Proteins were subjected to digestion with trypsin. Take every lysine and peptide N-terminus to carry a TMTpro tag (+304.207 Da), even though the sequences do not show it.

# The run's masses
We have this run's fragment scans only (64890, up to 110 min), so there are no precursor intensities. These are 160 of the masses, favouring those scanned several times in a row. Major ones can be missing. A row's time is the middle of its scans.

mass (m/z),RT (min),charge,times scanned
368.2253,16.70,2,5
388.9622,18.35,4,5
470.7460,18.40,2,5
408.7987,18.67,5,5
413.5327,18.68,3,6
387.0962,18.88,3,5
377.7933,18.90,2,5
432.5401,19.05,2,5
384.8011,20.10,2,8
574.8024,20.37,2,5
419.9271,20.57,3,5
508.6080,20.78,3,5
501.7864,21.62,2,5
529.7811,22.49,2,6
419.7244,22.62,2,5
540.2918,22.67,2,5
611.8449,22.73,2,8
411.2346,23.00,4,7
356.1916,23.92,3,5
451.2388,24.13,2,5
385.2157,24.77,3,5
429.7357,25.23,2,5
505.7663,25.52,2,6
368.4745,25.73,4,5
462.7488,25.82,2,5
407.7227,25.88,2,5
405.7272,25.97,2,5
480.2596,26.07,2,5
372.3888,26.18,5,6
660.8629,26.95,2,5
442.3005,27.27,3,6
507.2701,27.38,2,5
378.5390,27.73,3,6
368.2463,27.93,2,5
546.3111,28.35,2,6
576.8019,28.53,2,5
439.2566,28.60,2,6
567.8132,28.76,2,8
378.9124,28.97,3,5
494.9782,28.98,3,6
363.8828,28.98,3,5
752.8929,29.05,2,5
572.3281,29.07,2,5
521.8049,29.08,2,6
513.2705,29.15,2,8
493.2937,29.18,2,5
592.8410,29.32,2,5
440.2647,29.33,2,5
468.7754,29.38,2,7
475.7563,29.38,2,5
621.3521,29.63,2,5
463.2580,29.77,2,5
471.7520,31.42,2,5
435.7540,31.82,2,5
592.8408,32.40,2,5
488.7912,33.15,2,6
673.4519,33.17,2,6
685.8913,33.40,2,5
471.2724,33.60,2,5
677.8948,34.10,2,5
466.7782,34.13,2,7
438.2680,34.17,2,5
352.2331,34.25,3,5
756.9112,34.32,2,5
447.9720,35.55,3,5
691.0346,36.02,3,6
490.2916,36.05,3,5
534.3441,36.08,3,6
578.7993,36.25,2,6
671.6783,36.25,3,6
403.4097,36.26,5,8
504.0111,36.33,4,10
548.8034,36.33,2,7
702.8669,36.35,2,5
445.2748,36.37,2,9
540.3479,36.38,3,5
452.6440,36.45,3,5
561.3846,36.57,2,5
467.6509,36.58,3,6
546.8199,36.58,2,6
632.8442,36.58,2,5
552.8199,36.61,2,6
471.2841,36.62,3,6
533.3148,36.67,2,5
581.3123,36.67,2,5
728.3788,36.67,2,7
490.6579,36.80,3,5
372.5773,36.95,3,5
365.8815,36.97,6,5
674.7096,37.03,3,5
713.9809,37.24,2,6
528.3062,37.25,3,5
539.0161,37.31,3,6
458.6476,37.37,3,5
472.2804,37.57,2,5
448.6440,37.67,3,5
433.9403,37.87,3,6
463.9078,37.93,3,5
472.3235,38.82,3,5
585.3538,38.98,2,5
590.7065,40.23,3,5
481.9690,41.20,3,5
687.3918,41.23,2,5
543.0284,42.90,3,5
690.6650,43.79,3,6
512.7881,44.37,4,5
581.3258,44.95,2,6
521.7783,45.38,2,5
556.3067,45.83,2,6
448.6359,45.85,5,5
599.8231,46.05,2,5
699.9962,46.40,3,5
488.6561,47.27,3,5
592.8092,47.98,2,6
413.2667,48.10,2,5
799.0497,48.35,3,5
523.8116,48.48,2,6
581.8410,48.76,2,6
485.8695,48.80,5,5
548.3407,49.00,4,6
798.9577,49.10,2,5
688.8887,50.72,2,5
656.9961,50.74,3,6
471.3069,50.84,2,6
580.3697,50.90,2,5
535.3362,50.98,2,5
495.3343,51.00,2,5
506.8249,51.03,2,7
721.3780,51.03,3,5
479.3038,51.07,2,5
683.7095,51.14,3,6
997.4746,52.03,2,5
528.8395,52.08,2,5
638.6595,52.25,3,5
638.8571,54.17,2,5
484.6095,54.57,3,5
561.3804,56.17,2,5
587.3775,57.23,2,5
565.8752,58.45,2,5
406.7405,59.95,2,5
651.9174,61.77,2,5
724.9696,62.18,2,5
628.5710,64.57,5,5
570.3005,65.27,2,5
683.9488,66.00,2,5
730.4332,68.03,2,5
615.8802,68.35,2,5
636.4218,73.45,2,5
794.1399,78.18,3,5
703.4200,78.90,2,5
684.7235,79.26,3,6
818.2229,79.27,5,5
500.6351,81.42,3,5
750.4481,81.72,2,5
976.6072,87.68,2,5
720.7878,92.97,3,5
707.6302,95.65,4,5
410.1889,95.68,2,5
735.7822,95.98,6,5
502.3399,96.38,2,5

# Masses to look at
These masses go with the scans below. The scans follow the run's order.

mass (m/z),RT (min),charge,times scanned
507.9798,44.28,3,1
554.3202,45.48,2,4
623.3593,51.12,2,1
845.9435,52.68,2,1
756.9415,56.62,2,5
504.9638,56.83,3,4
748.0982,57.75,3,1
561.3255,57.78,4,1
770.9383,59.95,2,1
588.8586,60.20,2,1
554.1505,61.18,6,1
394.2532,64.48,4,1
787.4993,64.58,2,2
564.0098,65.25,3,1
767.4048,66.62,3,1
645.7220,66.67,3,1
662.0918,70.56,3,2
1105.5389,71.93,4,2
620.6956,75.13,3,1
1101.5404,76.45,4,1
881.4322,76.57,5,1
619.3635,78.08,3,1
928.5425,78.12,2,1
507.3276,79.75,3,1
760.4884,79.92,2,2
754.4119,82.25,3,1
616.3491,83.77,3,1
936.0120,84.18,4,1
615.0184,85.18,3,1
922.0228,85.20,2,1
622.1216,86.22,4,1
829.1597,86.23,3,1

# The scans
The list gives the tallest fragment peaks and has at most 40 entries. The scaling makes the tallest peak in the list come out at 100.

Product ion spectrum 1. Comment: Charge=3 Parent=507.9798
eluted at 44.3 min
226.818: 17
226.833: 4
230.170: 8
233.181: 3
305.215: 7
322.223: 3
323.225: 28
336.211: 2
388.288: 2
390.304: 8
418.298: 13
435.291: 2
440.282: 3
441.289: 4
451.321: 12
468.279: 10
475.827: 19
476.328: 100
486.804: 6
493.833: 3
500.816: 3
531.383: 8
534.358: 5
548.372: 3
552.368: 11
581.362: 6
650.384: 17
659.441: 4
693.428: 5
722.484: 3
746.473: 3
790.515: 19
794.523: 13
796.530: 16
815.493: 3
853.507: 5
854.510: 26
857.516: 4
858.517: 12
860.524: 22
What it could be:
#1 LIQSSHTK	99%
Matched peaks: b1 at 418.298 | y1 at 451.321 | y2 at 552.368 | b2 at 531.383 | a1 at 390.304 | cleaved tag at 305.215 | y2-18 at 534.358 | b3 at 659.441 | b4 at 746.473 | b5-18 at 815.493 | y3-18^2+ at 336.211

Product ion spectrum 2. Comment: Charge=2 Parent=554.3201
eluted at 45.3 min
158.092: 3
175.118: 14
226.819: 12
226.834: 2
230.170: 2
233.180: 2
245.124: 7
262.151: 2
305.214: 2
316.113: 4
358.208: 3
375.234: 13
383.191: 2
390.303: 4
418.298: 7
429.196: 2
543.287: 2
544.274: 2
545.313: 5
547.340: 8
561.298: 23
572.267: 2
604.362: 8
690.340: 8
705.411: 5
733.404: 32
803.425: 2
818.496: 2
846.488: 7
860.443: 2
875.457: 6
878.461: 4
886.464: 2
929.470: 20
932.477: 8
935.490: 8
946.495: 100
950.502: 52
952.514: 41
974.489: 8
What it could be:
#1 IEGEISR	95%
Matched peaks: b4 at 733.404 | y5 at 561.298 | y1 at 175.118 | y3 at 375.234 | y6 at 690.340 | b2 at 547.340 | b3 at 604.362 | y2-17 at 245.124 | b1 at 418.298 | b5 at 846.488 | a4 at 705.411 | p-18^2+ at 545.313 | a1 at 390.303 | int EGE at 316.113 | y3-17 at 358.208 | y1-17 at 158.092 | y2 at 262.151 | y5-17 at 544.274 | cleaved tag at 305.214 | y5-18 at 543.287 | int EGEI at 429.196 | a5 at 818.496

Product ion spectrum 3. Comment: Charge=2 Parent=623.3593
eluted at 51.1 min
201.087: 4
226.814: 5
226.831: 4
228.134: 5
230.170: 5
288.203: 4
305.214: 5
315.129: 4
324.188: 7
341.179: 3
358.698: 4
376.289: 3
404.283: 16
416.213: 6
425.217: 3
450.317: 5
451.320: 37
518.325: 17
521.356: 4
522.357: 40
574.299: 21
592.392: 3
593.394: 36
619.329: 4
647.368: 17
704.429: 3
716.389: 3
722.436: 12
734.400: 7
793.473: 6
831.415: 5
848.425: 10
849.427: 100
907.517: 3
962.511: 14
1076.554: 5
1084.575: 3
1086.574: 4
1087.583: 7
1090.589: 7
What it could be:
#1 GEQPLELR	90%
Matched peaks: cleaved tag at 305.214 | b3 at 619.329 | y2 at 288.203 | b4 at 716.389
Another precursor seems to contribute: VNESDINAEAAK, 3+, precursor 623.68. Ions: y1 at 451.320 | b2 at 518.325 | y2 at 522.357 | y3 at 593.394 | b3 at 647.368 | y4 at 722.436 | b4 at 734.400 | y5 at 793.473 | b5 at 849.427 | y6 at 907.517 | b6 at 962.511 | b7 at 1076.554

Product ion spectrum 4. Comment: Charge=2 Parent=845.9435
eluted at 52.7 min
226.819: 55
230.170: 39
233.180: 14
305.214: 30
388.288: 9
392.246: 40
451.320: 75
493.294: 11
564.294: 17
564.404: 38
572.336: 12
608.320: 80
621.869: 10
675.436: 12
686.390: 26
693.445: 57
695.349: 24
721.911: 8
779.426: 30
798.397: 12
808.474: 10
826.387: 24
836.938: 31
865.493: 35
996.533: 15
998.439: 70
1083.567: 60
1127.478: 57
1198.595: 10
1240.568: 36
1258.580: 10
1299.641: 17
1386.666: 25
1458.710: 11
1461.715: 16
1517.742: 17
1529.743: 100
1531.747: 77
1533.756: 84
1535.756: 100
What it could be:
#1 STDSMGDELK	99%
Matched peaks: b3 at 608.320 | y1 at 451.320 | b7 at 998.439 | y7 at 1083.567 | y3 at 693.445 | b8 at 1127.478 | b1 at 392.246 | y2 at 564.404 | b9 at 1240.568 | y5 at 865.493 | p-18^2+ at 836.938 | cleaved tag at 305.214 | b5 at 826.387 | b4 at 695.349 | y9 at 1299.641 | y6 at 996.533 | a5 at 798.397 | y3-18 at 675.436 | b2 at 493.294 | y4 at 808.474 | y8 at 1198.595

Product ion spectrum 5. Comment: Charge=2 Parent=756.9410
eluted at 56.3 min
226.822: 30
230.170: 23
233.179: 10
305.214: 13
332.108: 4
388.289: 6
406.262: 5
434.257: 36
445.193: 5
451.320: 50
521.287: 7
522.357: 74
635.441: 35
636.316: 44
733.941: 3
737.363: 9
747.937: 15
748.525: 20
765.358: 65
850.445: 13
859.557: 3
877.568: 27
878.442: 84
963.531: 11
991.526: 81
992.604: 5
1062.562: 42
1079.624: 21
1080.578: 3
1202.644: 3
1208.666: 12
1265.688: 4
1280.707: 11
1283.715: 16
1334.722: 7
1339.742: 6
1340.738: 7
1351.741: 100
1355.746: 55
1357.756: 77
What it could be:
#1 ESDELIAK	99%
Matched peaks: b5 at 878.442 | b6 at 991.526 | y2 at 522.357 | b4 at 765.358 | y1 at 451.320 | b3 at 636.316 | b7 at 1062.562 | b1 at 434.257 | y3 at 635.441 | y5 at 877.568 | y7 at 1079.624 | y4 at 748.525 | p-18^2+ at 747.937 | cleaved tag at 305.214 | a5 at 850.445 | a6 at 963.531 | a4 at 737.363 | b2 at 521.287 | a1 at 406.262 | int SDEL at 445.193 | int SDE at 332.108 | y5-18 at 859.557

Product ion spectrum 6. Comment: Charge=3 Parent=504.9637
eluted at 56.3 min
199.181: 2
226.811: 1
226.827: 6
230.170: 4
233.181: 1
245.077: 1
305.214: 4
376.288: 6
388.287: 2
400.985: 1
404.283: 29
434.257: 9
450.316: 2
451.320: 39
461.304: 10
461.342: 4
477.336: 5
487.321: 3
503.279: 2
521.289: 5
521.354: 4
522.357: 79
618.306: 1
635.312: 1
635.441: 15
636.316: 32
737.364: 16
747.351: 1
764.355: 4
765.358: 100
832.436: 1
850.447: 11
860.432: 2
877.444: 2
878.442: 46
The same neutral mass as scan 5, in a different charge state and at about the same time. The peaks in common include scan 5's b1, b2, b3, b4, b5, y1, y2 and y3.
What it could be:
#1 ESDELIAK	99%
Matched peaks: b4 at 765.358 | y2 at 522.357 | b5 at 878.442 | y1 at 451.320 | b3 at 636.316 | a4 at 737.364 | y3 at 635.441 | a5 at 850.447 | b1 at 434.257 | b2 at 521.289 | cleaved tag at 305.214 | b2-18 at 503.279 | b5-18 at 860.432 | b4-18 at 747.351 | b3-18 at 618.306 | int DE at 245.077

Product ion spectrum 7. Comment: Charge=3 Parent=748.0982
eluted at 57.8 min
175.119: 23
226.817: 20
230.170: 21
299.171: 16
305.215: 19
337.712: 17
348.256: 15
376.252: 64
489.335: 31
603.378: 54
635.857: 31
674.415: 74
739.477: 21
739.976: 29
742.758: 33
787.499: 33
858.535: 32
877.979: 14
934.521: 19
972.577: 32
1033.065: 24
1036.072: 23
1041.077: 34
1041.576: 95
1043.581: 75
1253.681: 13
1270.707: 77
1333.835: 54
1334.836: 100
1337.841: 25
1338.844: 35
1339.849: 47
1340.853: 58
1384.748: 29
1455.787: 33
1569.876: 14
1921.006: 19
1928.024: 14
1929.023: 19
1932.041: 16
What it could be:
#1 AINALANPTTNSYKR	99%
Matched peaks: y8 at 1270.707 | b4 at 674.415 | b1 at 376.252 | b3 at 603.378 | b5 at 787.499 | y10 at 1455.787 | b7 at 972.577 | b6 at 858.535 | b2 at 489.335 | y8^2+ at 635.857 | y9 at 1384.748 | y1 at 175.119 | cleaved tag at 305.215 | int INA at 299.171 | a1 at 348.256 | y8-17 at 1253.681

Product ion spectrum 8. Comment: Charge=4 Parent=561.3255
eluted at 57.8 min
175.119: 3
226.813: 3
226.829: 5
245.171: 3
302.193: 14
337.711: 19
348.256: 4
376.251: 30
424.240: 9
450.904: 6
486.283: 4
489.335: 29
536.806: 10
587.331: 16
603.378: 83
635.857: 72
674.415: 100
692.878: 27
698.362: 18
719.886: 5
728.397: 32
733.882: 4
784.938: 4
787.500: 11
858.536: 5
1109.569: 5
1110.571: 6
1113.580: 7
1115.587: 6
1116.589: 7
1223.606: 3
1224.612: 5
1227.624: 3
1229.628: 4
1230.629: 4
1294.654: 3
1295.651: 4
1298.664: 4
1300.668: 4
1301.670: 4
The same neutral mass as scan 7, in a different charge state and at about the same time. Shared peaks include scan 7's b1, b2, b3, b4, b5, b6, y1 and y8^2+.
What it could be:
#1 AINALANPTTNSYKR	99%
Matched peaks: b4 at 674.415 | b3 at 603.378 | y8^2+ at 635.857 | y10^2+ at 728.397 | b1 at 376.251 | b2 at 489.335 | y9^2+ at 692.878 | y7^2+ at 587.331 | b5 at 787.500 | y6^2+ at 536.806 | y8^3+ at 424.240 | y10-17^2+ at 719.886 | b6 at 858.536 | y11^2+ at 784.938 | y5^2+ at 486.283 | a1 at 348.256 | y1 at 175.119

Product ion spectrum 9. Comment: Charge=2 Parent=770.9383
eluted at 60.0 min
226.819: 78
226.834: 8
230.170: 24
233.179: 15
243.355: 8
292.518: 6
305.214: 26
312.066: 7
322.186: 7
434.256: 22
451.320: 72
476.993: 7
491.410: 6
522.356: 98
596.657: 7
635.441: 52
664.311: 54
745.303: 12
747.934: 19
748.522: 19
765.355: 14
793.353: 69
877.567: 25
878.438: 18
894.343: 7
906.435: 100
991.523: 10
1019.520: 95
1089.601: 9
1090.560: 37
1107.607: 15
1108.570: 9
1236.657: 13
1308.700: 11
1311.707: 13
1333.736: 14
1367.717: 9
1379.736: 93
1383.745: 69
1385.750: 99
Against scan 6, the neutral mass is about 27.99 Da heavier. Shared peaks include scan 6's b1, y1, y2 and y3. Shifted by that mass: scan 6's b3 to 664.311, b4 to 793.353, b5 to 906.435.
What it could be:
#1 ES[+27.9949]DELIAK	90%
Matched peaks: b5 at 906.435 | y2 at 522.356 | b6 at 1019.520 | y1 at 451.320 | b4 at 793.353 | b3 at 664.311 | y3 at 635.441 | b7 at 1090.560 | cleaved tag at 305.214 | y5 at 877.567 | b1 at 434.256 | y4 at 748.522 | a5 at 878.438 | a4 at 765.355 | a6 at 991.523 | y7-18 at 1089.601

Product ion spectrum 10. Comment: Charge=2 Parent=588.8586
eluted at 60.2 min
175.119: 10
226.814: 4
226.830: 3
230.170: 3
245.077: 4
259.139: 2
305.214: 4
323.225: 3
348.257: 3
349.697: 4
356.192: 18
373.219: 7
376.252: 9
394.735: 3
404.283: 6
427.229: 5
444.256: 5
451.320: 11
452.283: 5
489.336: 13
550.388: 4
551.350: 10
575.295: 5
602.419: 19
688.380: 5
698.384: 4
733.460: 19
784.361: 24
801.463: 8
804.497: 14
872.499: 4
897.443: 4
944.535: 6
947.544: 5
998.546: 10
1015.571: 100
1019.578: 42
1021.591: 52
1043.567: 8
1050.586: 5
What it could be:
#1 ALIMAPTR	99%
Matched peaks: b4 at 733.460 | b3 at 602.419 | y3-17 at 356.192 | b5 at 804.497 | b2 at 489.336 | y1 at 175.119 | b1 at 376.252 | y7 at 801.463 | y3 at 373.219 | y5 at 575.295 | y4-17 at 427.229 | y6 at 688.380 | y4 at 444.256 | cleaved tag at 305.214 | a1 at 348.257 | y2-17 at 259.139

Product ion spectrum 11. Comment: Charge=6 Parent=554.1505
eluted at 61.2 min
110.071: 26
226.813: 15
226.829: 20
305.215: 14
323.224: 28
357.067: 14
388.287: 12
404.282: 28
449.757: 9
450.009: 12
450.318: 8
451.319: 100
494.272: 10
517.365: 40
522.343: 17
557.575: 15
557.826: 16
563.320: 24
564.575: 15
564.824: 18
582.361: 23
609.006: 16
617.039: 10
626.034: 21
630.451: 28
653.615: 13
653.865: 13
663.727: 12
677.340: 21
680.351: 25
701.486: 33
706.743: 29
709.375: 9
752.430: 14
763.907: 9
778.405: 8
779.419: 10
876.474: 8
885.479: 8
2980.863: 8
What it could be: no reliable match

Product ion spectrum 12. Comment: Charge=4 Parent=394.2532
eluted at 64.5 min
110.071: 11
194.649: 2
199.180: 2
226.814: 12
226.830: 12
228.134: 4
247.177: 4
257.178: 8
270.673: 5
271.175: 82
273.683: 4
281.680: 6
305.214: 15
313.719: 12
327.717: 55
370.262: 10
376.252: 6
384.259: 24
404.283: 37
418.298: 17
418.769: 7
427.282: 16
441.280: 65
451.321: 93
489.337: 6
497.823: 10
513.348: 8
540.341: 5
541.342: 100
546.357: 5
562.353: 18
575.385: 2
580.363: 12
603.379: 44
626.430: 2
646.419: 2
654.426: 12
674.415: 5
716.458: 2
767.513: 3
What it could be:
#1 VHIINLEK	99%
Matched peaks: b2 at 541.342 | y1 at 451.321 | b2^2+ at 271.175 | b5^2+ at 441.280 | b3^2+ at 327.717 | b1 at 404.283 | b4^2+ at 384.259 | y2-18 at 562.353 | cleaved tag at 305.214 | b3 at 654.426 | y2 at 580.363 | immonium H at 110.071 | b6^2+ at 497.823 | a2 at 513.348 | y2-18^2+ at 281.680 | int IN at 228.134 | b4 at 767.513 | a3 at 626.430

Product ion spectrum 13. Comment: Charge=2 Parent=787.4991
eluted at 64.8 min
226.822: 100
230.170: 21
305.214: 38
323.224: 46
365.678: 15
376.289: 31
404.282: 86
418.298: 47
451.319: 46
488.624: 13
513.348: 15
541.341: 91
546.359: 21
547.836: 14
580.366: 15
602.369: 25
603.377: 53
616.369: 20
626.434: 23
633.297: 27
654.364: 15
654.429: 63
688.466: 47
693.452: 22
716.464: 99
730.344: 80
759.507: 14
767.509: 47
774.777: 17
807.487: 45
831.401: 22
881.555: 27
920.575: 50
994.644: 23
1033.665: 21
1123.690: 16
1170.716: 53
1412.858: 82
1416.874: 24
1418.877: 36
The same neutral mass as scan 12, in a different charge state and at about the same time. Shared peaks include that scan's b1, b2, b3, b4, y1 and y2.
What it could be:
#1 VHIINLEK	99%
Matched peaks: b2 at 541.341 | b1 at 404.282 | b3 at 654.429 | y7 at 1170.716 | y5 at 920.575 | b4 at 767.509 | y1 at 451.319 | y4 at 807.487 | cleaved tag at 305.214 | a1 at 376.289 | b5 at 881.555 | a3 at 626.434 | b6 at 994.644 | y3 at 693.452 | y6 at 1033.665 | b7 at 1123.690 | y2 at 580.366 | a2 at 513.348

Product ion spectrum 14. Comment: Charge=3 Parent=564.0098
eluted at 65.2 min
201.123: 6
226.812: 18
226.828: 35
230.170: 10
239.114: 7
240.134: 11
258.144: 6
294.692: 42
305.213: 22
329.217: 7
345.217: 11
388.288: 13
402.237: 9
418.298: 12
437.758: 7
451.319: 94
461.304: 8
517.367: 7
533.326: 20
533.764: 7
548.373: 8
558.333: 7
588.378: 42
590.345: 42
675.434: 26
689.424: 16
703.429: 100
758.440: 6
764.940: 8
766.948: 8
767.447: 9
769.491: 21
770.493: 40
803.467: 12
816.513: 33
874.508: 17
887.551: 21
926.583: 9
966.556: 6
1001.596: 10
What it could be:
#1 LN[+0.9840]GLIANTHK	99%
Matched peaks: b4 at 703.429 | y1 at 451.319 | y2 at 588.378 | y2^2+ at 294.692 | b3 at 590.345 | b5 at 816.513 | a4 at 675.434 | cleaved tag at 305.213 | b6 at 887.551 | b2 at 533.326 | y5 at 874.508 | y3 at 689.424 | y4 at 803.467 | b1 at 418.298 | y3^2+ at 345.217 | b7 at 1001.596 | y4^2+ at 402.237 | int TH at 239.114 | y5^2+ at 437.758 | p-17^3+ at 558.333

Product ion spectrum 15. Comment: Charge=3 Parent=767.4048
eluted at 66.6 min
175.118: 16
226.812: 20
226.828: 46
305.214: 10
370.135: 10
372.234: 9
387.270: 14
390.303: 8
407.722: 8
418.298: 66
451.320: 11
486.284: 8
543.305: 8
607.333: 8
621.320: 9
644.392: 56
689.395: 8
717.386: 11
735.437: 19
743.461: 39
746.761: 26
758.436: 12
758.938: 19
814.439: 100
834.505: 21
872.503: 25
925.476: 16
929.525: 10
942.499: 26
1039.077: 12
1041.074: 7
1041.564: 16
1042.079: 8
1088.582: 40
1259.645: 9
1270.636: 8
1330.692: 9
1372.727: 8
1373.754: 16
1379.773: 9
What it could be:
#1 LPQ[+0.9840]VEGTGGDVQPSQDLVR	95%
Matched peaks: y7 at 814.439 | b1 at 418.298 | b3 at 644.392 | b4 at 743.461 | y8 at 942.499 | b5 at 872.503 | y9 at 1041.564 | y8-17 at 925.476 | y1 at 175.118 | y3 at 387.270 | y6 at 717.386 | cleaved tag at 305.214 | b6 at 929.525 | b10 at 1259.645 | y7^2+ at 407.722 | y12 at 1270.636 | a1 at 390.303

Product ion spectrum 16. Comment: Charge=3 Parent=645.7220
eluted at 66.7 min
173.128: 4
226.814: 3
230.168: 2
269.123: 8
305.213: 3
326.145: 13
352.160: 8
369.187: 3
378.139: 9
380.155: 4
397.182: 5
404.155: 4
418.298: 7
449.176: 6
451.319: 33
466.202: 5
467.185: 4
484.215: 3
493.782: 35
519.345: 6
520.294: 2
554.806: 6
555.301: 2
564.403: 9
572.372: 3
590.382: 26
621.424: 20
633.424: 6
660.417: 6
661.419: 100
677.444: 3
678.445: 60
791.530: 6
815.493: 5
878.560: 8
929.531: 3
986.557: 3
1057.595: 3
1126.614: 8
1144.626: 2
What it could be:
#1 LTAAPGNGASIGGLK	99%
Matched peaks: b4 at 661.419 | y4 at 678.445 | y1 at 451.319 | b3 at 590.382 | y3 at 621.424 | int PGNG at 326.145 | y2 at 564.403 | y6 at 878.560 | int PGN at 269.123 | b10-18 at 1126.614 | b1 at 418.298 | b2 at 519.345 | y5 at 791.530 | a4 at 633.424 | b6 at 815.493 | int PGNGA at 397.182 | b9 at 1057.595 | b7 at 929.531 | int PGNGAS at 484.215 | b8 at 986.557 | b3-18 at 572.372 | cleaved tag at 305.213 | b10 at 1144.626

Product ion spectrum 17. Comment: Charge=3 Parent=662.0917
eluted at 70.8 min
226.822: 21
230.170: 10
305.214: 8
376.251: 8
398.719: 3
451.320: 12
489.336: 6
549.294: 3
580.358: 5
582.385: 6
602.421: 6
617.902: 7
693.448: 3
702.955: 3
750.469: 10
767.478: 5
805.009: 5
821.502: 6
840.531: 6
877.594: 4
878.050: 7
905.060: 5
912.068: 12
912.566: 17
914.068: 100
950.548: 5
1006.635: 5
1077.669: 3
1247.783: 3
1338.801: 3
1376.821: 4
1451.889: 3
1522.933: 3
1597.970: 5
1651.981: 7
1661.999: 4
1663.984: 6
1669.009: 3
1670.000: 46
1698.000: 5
What it could be:
#1 ALLKEAGLEK	99%
Matched peaks: y1 at 451.320 | y4 at 750.469 | b1 at 376.251 | cleaved tag at 305.214 | b6^2+ at 617.902 | b5^2+ at 582.385 | y5 at 821.502 | b2 at 489.336 | b3 at 602.421 | y9^2+ at 805.009 | y6 at 950.548 | y2 at 580.358 | b9^2+ at 767.478 | y3 at 693.448 | b8^2+ at 702.955

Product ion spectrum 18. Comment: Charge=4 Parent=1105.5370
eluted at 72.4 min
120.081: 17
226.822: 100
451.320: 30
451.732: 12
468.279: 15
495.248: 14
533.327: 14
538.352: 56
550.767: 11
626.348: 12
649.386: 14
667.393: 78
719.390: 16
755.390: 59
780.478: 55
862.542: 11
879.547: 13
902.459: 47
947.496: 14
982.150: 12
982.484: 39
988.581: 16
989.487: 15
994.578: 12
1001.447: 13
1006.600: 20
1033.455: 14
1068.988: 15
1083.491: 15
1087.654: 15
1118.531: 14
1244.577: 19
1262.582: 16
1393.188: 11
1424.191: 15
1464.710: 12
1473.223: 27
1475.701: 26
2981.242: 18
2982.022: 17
What it could be:
#1 YGTEFSEGSVNPPASVKDDEGNEM[+15.9949]EMDVIESK	50%
#2 YGTEFSEGSVNPPASVKDDEGNEMEM[+15.9949]DVIESK	40%
Matched peaks, taking the likeliest candidate: y3 at 667.393 | b4 at 755.390 | y2 at 538.352 | y4 at 780.478 | b5 at 902.459 | y21^3+ 13C at 982.484 | y1 at 451.320 | b11 at 1475.701 | b9-18 at 1244.577 | immonium F at 120.081 | b9 at 1262.582 | b1 at 468.279 | b6 at 989.487 | y20^2+ at 1424.191 | b7 at 1118.531 | y3-18 at 649.386 | y5 at 879.547 | y21^3+ at 982.150 | y6 at 994.578 | b3 at 626.348

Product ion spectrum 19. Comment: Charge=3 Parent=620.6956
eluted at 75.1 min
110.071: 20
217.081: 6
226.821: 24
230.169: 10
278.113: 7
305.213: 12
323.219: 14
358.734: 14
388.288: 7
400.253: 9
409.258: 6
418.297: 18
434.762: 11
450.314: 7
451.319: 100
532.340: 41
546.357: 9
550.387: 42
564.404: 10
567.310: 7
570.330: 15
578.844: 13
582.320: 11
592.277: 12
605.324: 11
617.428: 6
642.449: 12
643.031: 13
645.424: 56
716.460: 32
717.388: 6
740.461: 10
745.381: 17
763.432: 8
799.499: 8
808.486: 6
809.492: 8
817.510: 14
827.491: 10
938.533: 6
What it could be:
#1 LNLATSESW[+3.9949]VK	80%
#2 LNIATSESW[+3.9949]VK	10%
Matched peaks, taking the likeliest candidate: y1 at 451.319 | b3 at 645.424 | y2 at 550.387 | b2 at 532.340 | b4 at 716.460 | b1 at 418.297 | b5 at 817.510 | cleaved tag at 305.213 | y4 at 827.491 | y3 at 740.461 | b5-18 at 799.499 | int SW[+3.9949] at 278.113 | int SE at 217.081 | y5-18 at 938.533 | a3 at 617.428

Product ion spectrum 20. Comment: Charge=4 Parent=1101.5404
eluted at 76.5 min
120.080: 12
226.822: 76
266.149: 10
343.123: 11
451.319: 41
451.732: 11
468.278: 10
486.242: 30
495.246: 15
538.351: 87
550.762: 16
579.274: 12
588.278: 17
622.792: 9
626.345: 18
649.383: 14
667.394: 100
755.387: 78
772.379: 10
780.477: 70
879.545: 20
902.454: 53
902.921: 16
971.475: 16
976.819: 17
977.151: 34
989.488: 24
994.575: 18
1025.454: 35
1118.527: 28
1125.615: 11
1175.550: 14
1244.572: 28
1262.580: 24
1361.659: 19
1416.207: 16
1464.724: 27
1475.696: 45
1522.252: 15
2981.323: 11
What it could be:
#1 YGTEFSEGSVNPPASVKDDEGNEMEMDVIESK	99%
Matched peaks: y3 at 667.394 | y2 at 538.351 | b4 at 755.387 | y4 at 780.477 | b5 at 902.454 | b11 at 1475.696 | y1 at 451.319 | y21^3+ 13C at 977.151 | b9-18 at 1244.572 | b7 at 1118.527 | y21^2+ at 1464.724 | b6 at 989.488 | b9 at 1262.580 | y5 at 879.545 | b10 at 1361.659 | y6 at 994.575 | b3 at 626.345 | y21^3+ at 976.819 | b6-18 at 971.475 | y20^2+ at 1416.207 | b8 at 1175.550 | y3-18 at 649.383 | immonium F at 120.080 | y7 at 1125.615 | int PPA at 266.149 | b1 at 468.278

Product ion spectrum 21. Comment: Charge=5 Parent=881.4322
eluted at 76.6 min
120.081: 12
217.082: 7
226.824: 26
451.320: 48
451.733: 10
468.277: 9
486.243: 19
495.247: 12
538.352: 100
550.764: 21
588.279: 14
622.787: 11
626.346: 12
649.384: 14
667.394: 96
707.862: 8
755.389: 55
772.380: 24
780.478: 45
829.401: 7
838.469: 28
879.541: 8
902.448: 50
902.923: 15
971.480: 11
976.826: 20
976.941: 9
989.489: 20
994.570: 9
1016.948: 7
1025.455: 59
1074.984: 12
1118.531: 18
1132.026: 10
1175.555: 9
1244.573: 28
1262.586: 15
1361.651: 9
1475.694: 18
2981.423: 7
The same neutral mass as scan 20, at another charge and at about the same time. Recurring here: that scan's b11, y1, y2, y3, y4, y5, y6 and y21^3+.
What it could be:
#1 YGTEFSEGSVNPPASVKDDEGNEMEMDVIESK	99%
Matched peaks: y2 at 538.352 | y3 at 667.394 | b4 at 755.389 | b5 at 902.448 | y1 at 451.320 | y4 at 780.478 | b9-18 at 1244.573 | y21^3+ at 976.826 | b6 at 989.489 | b11 at 1475.694 | b7 at 1118.531 | b9 at 1262.586 | y3-18 at 649.384 | b3 at 626.346 | immonium F at 120.081 | b6-18 at 971.480 | b10 at 1361.651 | y6 at 994.570 | b8 at 1175.555 | b1 at 468.277 | y5 at 879.541 | int SE at 217.082

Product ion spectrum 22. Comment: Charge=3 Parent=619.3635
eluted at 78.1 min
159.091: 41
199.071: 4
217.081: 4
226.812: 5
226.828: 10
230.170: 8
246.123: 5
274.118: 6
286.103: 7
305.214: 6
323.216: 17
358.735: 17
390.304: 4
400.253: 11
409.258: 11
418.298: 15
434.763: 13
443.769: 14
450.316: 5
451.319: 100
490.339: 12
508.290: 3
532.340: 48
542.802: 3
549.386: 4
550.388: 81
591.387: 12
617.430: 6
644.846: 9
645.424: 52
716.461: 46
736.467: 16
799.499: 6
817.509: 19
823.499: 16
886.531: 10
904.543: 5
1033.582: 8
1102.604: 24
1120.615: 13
What it could be:
#1 LNLATSESWVK	50%
#2 LNIATSESWVK	50%
Matched peaks, taking the likeliest candidate: y1 at 451.319 | y2 at 550.388 | b3 at 645.424 | b2 at 532.340 | b4 at 716.461 | immonium W at 159.091 | b8-18 at 1102.604 | b5 at 817.509 | y3 at 736.467 | y4 at 823.499 | b1 at 418.298 | b8 at 1120.615 | b6-18 at 886.531 | b7 at 1033.582 | a3 at 617.430 | b5-18 at 799.499 | int SW at 274.118 | cleaved tag at 305.214 | b6 at 904.543 | int SW-28 at 246.123 | int SE-18 at 199.071 | a1 at 390.304 | int SE at 217.081

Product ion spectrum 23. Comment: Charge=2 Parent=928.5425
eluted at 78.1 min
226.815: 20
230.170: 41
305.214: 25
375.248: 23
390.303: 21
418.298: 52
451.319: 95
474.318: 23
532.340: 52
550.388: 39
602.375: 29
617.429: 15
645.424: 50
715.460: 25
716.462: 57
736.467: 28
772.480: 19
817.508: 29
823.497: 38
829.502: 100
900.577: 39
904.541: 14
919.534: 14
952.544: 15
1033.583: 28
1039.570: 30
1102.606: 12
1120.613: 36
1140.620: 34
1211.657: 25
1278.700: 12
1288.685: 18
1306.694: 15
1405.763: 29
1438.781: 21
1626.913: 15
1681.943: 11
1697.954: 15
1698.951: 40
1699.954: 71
What it could be:
#1 LNLATSESWVK	50%
#2 LNIATSESWVK	50%
Matched peaks, taking the likeliest candidate: y1 at 451.319 | b4 at 716.462 | b2 at 532.340 | b1 at 418.298 | b3 at 645.424 | y2 at 550.388 | y4 at 823.497 | b8 at 1120.613 | y7 at 1140.620 | y6 at 1039.570 | b5 at 817.508 | b10 at 1405.763 | b7 at 1033.583 | y3 at 736.467 | cleaved tag at 305.214 | y8 at 1211.657 | a1 at 390.303 | y10 at 1438.781 | b9-18 at 1288.685 | a3 at 617.429 | b9 at 1306.694 | y5 at 952.544 | p-18^2+ at 919.534 | b6 at 904.541 | a9 at 1278.700 | b8-18 at 1102.606

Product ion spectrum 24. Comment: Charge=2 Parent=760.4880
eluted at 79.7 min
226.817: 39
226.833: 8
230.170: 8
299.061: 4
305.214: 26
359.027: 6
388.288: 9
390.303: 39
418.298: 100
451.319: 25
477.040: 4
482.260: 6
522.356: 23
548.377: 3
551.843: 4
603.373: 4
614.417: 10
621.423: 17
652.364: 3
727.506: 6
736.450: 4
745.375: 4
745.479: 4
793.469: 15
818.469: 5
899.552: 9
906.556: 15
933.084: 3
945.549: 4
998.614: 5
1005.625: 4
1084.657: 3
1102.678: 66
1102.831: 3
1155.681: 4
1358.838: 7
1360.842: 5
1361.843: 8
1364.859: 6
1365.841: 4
What it could be:
#1 IPVLGDVAK	99%
Matched peaks: b1 at 418.298 | y8 at 1102.678 | a1 at 390.303 | cleaved tag at 305.214 | y1 at 451.319 | y2 at 522.356 | y3 at 621.423 | y6 at 906.556 | y5 at 793.469 | b3 at 614.417 | b6 at 899.552 | b4 at 727.506 | int PVLGD at 482.260 | b7 at 998.614 | y4 at 736.450 | y8^2+ at 551.843 | y7 at 1005.625 | y8-18 at 1084.657

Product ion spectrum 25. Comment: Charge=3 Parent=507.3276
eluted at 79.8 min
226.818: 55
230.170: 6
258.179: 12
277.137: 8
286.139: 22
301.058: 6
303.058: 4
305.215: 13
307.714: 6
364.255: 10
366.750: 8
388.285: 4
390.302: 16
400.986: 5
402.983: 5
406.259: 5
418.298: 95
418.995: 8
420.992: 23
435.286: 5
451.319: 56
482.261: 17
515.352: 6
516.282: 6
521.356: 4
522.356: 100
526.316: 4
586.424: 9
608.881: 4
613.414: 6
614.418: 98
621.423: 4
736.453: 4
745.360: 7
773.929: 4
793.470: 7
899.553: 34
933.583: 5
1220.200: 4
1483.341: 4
The same neutral mass as scan 24, at another charge and at about the same time. Recurring here: scan 24's b1, b3, b6, y1, y2, y3, y4 and y5.
What it could be:
#1 IPVLGDVAK	99%
Matched peaks: y2 at 522.356 | b3 at 614.418 | b1 at 418.298 | y1 at 451.319 | b6 at 899.553 | int LGD at 286.139 | int PVLGD at 482.261 | a1 at 390.302 | cleaved tag at 305.215 | a3 at 586.424 | y5 at 793.470 | b2 at 515.352 | y3 at 621.423 | y4 at 736.453

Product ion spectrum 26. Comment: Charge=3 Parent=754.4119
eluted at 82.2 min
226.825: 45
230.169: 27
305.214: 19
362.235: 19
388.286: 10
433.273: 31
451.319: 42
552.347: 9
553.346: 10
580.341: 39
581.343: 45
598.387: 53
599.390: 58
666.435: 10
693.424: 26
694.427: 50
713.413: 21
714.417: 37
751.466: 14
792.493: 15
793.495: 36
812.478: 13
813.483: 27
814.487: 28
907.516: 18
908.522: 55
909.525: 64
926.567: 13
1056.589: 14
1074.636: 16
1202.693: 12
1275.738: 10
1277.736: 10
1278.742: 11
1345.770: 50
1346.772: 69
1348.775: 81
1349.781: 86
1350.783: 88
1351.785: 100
What it could be:
#1 VLYAM[+15.9949]NVLGNDWNK	60%
Matched peaks: y1 at 451.319 | cleaved tag at 305.214 | b4 at 751.466
Another precursor seems to contribute: GAFIVDFK, 2+, precursor 752.95. Ions: b2 at 433.273 | b3 at 580.341 | y2 at 598.387 | b4 at 693.424 | y3 at 713.413 | b5 at 792.493 | y4 at 812.478 | b6 at 907.516

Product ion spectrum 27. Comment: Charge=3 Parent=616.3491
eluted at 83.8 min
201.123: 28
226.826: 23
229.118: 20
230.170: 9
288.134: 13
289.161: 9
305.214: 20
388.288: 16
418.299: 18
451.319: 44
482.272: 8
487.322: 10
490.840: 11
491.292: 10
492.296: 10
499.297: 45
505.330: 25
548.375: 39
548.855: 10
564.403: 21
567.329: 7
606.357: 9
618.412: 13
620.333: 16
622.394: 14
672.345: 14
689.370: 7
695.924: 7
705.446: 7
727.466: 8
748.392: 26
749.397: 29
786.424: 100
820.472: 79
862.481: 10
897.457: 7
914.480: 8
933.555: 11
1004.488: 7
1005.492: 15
What it could be:
#1 LSLSDLQPW[+3.9949]PAGVR	90%
Matched peaks: y7 at 786.424 | b5 at 820.472 | y5 at 499.297 | int SL at 201.123 | b2 at 505.330 | int DL at 229.118 | cleaved tag at 305.214 | b1 at 418.299 | y6-17 at 672.345 | int PW[+3.9949] at 288.134 | b3 at 618.412 | b6 at 933.555 | b2-18 at 487.322 | y5-17 at 482.272 | y8 at 914.480 | b4 at 705.446 | y6 at 689.370 | y8-17 at 897.457

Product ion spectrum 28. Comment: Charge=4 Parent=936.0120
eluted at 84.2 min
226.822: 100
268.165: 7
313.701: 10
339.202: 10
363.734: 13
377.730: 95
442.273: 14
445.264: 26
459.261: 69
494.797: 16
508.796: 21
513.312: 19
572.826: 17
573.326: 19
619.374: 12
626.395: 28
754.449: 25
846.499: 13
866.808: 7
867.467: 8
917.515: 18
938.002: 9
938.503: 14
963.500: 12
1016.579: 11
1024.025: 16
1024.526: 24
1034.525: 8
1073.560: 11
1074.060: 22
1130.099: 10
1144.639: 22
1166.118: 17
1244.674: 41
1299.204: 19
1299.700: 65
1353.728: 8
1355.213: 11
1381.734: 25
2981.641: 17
What it could be:
#1 HALQYVQPGLALVGDAAHTIHPLAGQGVNLGYR	90%
Matched peaks: b4^2+ at 377.730 | b5^2+ at 459.261 | y12 at 1244.674 | b3 at 626.395 | y13 at 1381.734 | b4 at 754.449 | y20^2+ 13C at 1024.526 | y21^2+ 13C at 1074.060 | b7 at 1144.639 | b6^2+ at 508.796 | b2 at 513.312 | y26^2+ at 1299.204 | b7^2+ 13C at 573.326 | b5 at 917.515 | b7^2+ at 572.826 | y20^2+ at 1024.025 | b1 at 442.273 | y18^2+ 13C at 938.503 | y9 at 963.500 | b6 at 1016.579 | y21^2+ at 1073.560 | int PGLA at 339.202 | y22^2+ at 1130.099 | b3^2+ at 313.701 | y18^2+ at 938.002 | int PGL at 268.165

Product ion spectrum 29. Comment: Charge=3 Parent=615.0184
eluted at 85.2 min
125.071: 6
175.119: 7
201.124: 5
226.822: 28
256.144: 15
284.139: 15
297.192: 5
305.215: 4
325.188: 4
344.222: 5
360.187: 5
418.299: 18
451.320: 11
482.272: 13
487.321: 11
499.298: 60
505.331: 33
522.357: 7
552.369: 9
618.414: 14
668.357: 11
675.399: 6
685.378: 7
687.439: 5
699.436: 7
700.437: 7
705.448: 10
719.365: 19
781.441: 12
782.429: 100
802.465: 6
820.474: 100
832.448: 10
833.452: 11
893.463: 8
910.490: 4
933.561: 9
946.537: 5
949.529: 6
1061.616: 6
Against scan 27, this peptide measures about 3.99 Da lighter. The peaks in common include that scan's b1, b2, b3, b4, b5, b6 and y5. Shifted by that mass: that scan's y6 to 685.378, y7 to 782.429, y8 to 910.490.
What it could be:
#1 LSLSDLQPWPAGVR	99%
Matched peaks: y7 at 782.429 | b5 at 820.474 | y5 at 499.298 | b2 at 505.331 | b1 at 418.299 | int PW-28 at 256.144 | int PW at 284.139 | b3 at 618.414 | y5-17 at 482.272 | y6-17 at 668.357 | b2-18 at 487.321 | b4 at 705.448 | b6 at 933.561 | y8-17 at 893.463 | y6 at 685.378 | y1 at 175.119 | b7 at 1061.616 | b5-18 at 802.465 | int SL at 201.124 | b4-18 at 687.439 | y8 at 910.490 | int PAGV at 325.188 | cleaved tag at 305.215

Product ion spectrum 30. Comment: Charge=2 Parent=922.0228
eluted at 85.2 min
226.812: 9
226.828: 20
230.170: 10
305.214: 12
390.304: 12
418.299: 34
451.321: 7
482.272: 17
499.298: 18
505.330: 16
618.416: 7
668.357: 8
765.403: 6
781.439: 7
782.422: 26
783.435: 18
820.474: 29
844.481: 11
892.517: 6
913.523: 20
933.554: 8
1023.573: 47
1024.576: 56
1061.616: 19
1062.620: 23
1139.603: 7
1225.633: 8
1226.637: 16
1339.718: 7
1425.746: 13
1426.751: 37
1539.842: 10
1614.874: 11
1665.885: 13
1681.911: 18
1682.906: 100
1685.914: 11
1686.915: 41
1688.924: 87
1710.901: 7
The same neutral mass as scan 29, in a different charge state and at about the same time. Shared peaks include that scan's b1, b2, b3, b5, b6, b7 and y5.
What it could be:
#1 LSLSDLQPWPAGVR	99%
Matched peaks: y9 13C at 1024.576 | y9 at 1023.573 | b1 at 418.299 | b5 at 820.474 | b7 13C at 1062.620 | b7 at 1061.616 | y5 at 499.298 | y5-17 at 482.272 | b2 at 505.330 | y13 at 1425.746 | a1 at 390.304 | cleaved tag at 305.214 | y6-17 at 668.357 | b6 at 933.554 | y11 at 1225.633 | b3 at 618.416 | y7-17 at 765.403

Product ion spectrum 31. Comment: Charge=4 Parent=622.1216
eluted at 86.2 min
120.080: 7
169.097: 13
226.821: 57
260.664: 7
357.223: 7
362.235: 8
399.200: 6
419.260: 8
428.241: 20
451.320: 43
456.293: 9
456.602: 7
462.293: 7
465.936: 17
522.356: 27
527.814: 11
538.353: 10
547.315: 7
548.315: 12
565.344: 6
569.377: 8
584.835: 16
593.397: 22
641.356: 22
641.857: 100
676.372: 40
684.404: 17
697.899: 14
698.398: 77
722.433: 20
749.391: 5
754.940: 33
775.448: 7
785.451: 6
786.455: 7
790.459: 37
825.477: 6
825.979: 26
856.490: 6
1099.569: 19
What it could be:
#1 KEGMNNIIAAIEAAK	99%
Matched peaks: b6^2+ at 641.857 | b7^2+ at 698.398 | y1 at 451.320 | b9^2+ at 790.459 | b8^2+ at 754.940 | y2 at 522.356 | b10^2+ at 825.979 | y3 at 593.397 | y4 at 722.433 | b5^2+ at 584.835 | b4^2+ at 527.814 | b3^2+ at 462.293

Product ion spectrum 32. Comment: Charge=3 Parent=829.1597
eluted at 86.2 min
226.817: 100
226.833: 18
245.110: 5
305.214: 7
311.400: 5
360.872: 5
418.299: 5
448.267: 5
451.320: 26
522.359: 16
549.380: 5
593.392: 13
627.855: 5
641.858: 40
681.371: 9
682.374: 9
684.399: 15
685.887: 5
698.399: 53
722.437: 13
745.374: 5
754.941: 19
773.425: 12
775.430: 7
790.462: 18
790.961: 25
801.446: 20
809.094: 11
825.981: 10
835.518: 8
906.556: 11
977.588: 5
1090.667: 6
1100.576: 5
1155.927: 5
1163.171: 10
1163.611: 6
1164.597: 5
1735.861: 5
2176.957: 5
The same neutral mass as scan 31, at another charge and at about the same time. Shared peaks include that scan's b7^2+, b8^2+, b9^2+, b10^2+, y1, y2, y3 and y4.
What it could be:
#1 KEGMNNIIAAIEAAK	99%
Matched peaks: b7^2+ at 698.399 | b6^2+ at 641.858 | y1 at 451.320 | b9^2+ 13C at 790.961 | y13-18^2+ at 801.446 | b8^2+ at 754.941 | b9^2+ at 790.462 | y2 at 522.359 | y3 at 593.392 | y4 at 722.437 | y12-17^2+ at 773.425 | y6 at 906.556 | b10^2+ at 825.981 | y5 at 835.518 | cleaved tag at 305.214 | y8 at 1090.667 | y7 at 977.588

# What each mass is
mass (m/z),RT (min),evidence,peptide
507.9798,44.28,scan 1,LIQSSHTK
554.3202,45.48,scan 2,IEGEISR
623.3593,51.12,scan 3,GEQPLELR
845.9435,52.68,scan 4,STDSMGDELK
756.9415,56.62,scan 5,ESDELIAK
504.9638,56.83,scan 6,ESDELIAK
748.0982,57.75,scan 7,AINALANPTTNSYKR
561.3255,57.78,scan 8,AINALANPTTNSYKR
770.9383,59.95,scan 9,ES[+27.9949]DELIAK
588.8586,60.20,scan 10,ALIMAPTR
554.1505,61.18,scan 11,unassigned
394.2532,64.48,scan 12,VHIINLEK
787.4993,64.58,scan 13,VHIINLEK
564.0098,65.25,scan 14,LN[+0.9840]GLIANTHK
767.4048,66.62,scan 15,LPQ[+0.9840]VEGTGGDVQPSQDLVR
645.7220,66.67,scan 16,LTAAPGNGASIGGLK
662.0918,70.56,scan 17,ALLKEAGLEK
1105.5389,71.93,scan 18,YGTEFSEGSVNPPASVKDDEGNEM[+15.9949]EMDVIESK (site uncertain)
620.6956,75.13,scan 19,LNLATSESW[+3.9949]VK (I or L uncertain)
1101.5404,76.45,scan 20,YGTEFSEGSVNPPASVKDDEGNEMEMDVIESK
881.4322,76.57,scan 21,YGTEFSEGSVNPPASVKDDEGNEMEMDVIESK
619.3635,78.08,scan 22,LNLATSESWVK (I or L uncertain)
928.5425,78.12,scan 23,LNLATSESWVK (I or L uncertain)
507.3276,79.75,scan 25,IPVLGDVAK
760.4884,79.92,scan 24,IPVLGDVAK
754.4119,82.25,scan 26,VLYAM[+15.9949]NVLGNDWNK (uncertain)
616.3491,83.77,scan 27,LSLSDLQPW[+3.9949]PAGVR
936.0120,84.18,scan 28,HALQYVQPGLALVGDAAHTIHPLAGQGVNLGYR
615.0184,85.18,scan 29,LSLSDLQPWPAGVR
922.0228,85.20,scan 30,LSLSDLQPWPAGVR
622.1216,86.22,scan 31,KEGMNNIIAAIEAAK
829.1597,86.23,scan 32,KEGMNNIIAAIEAAK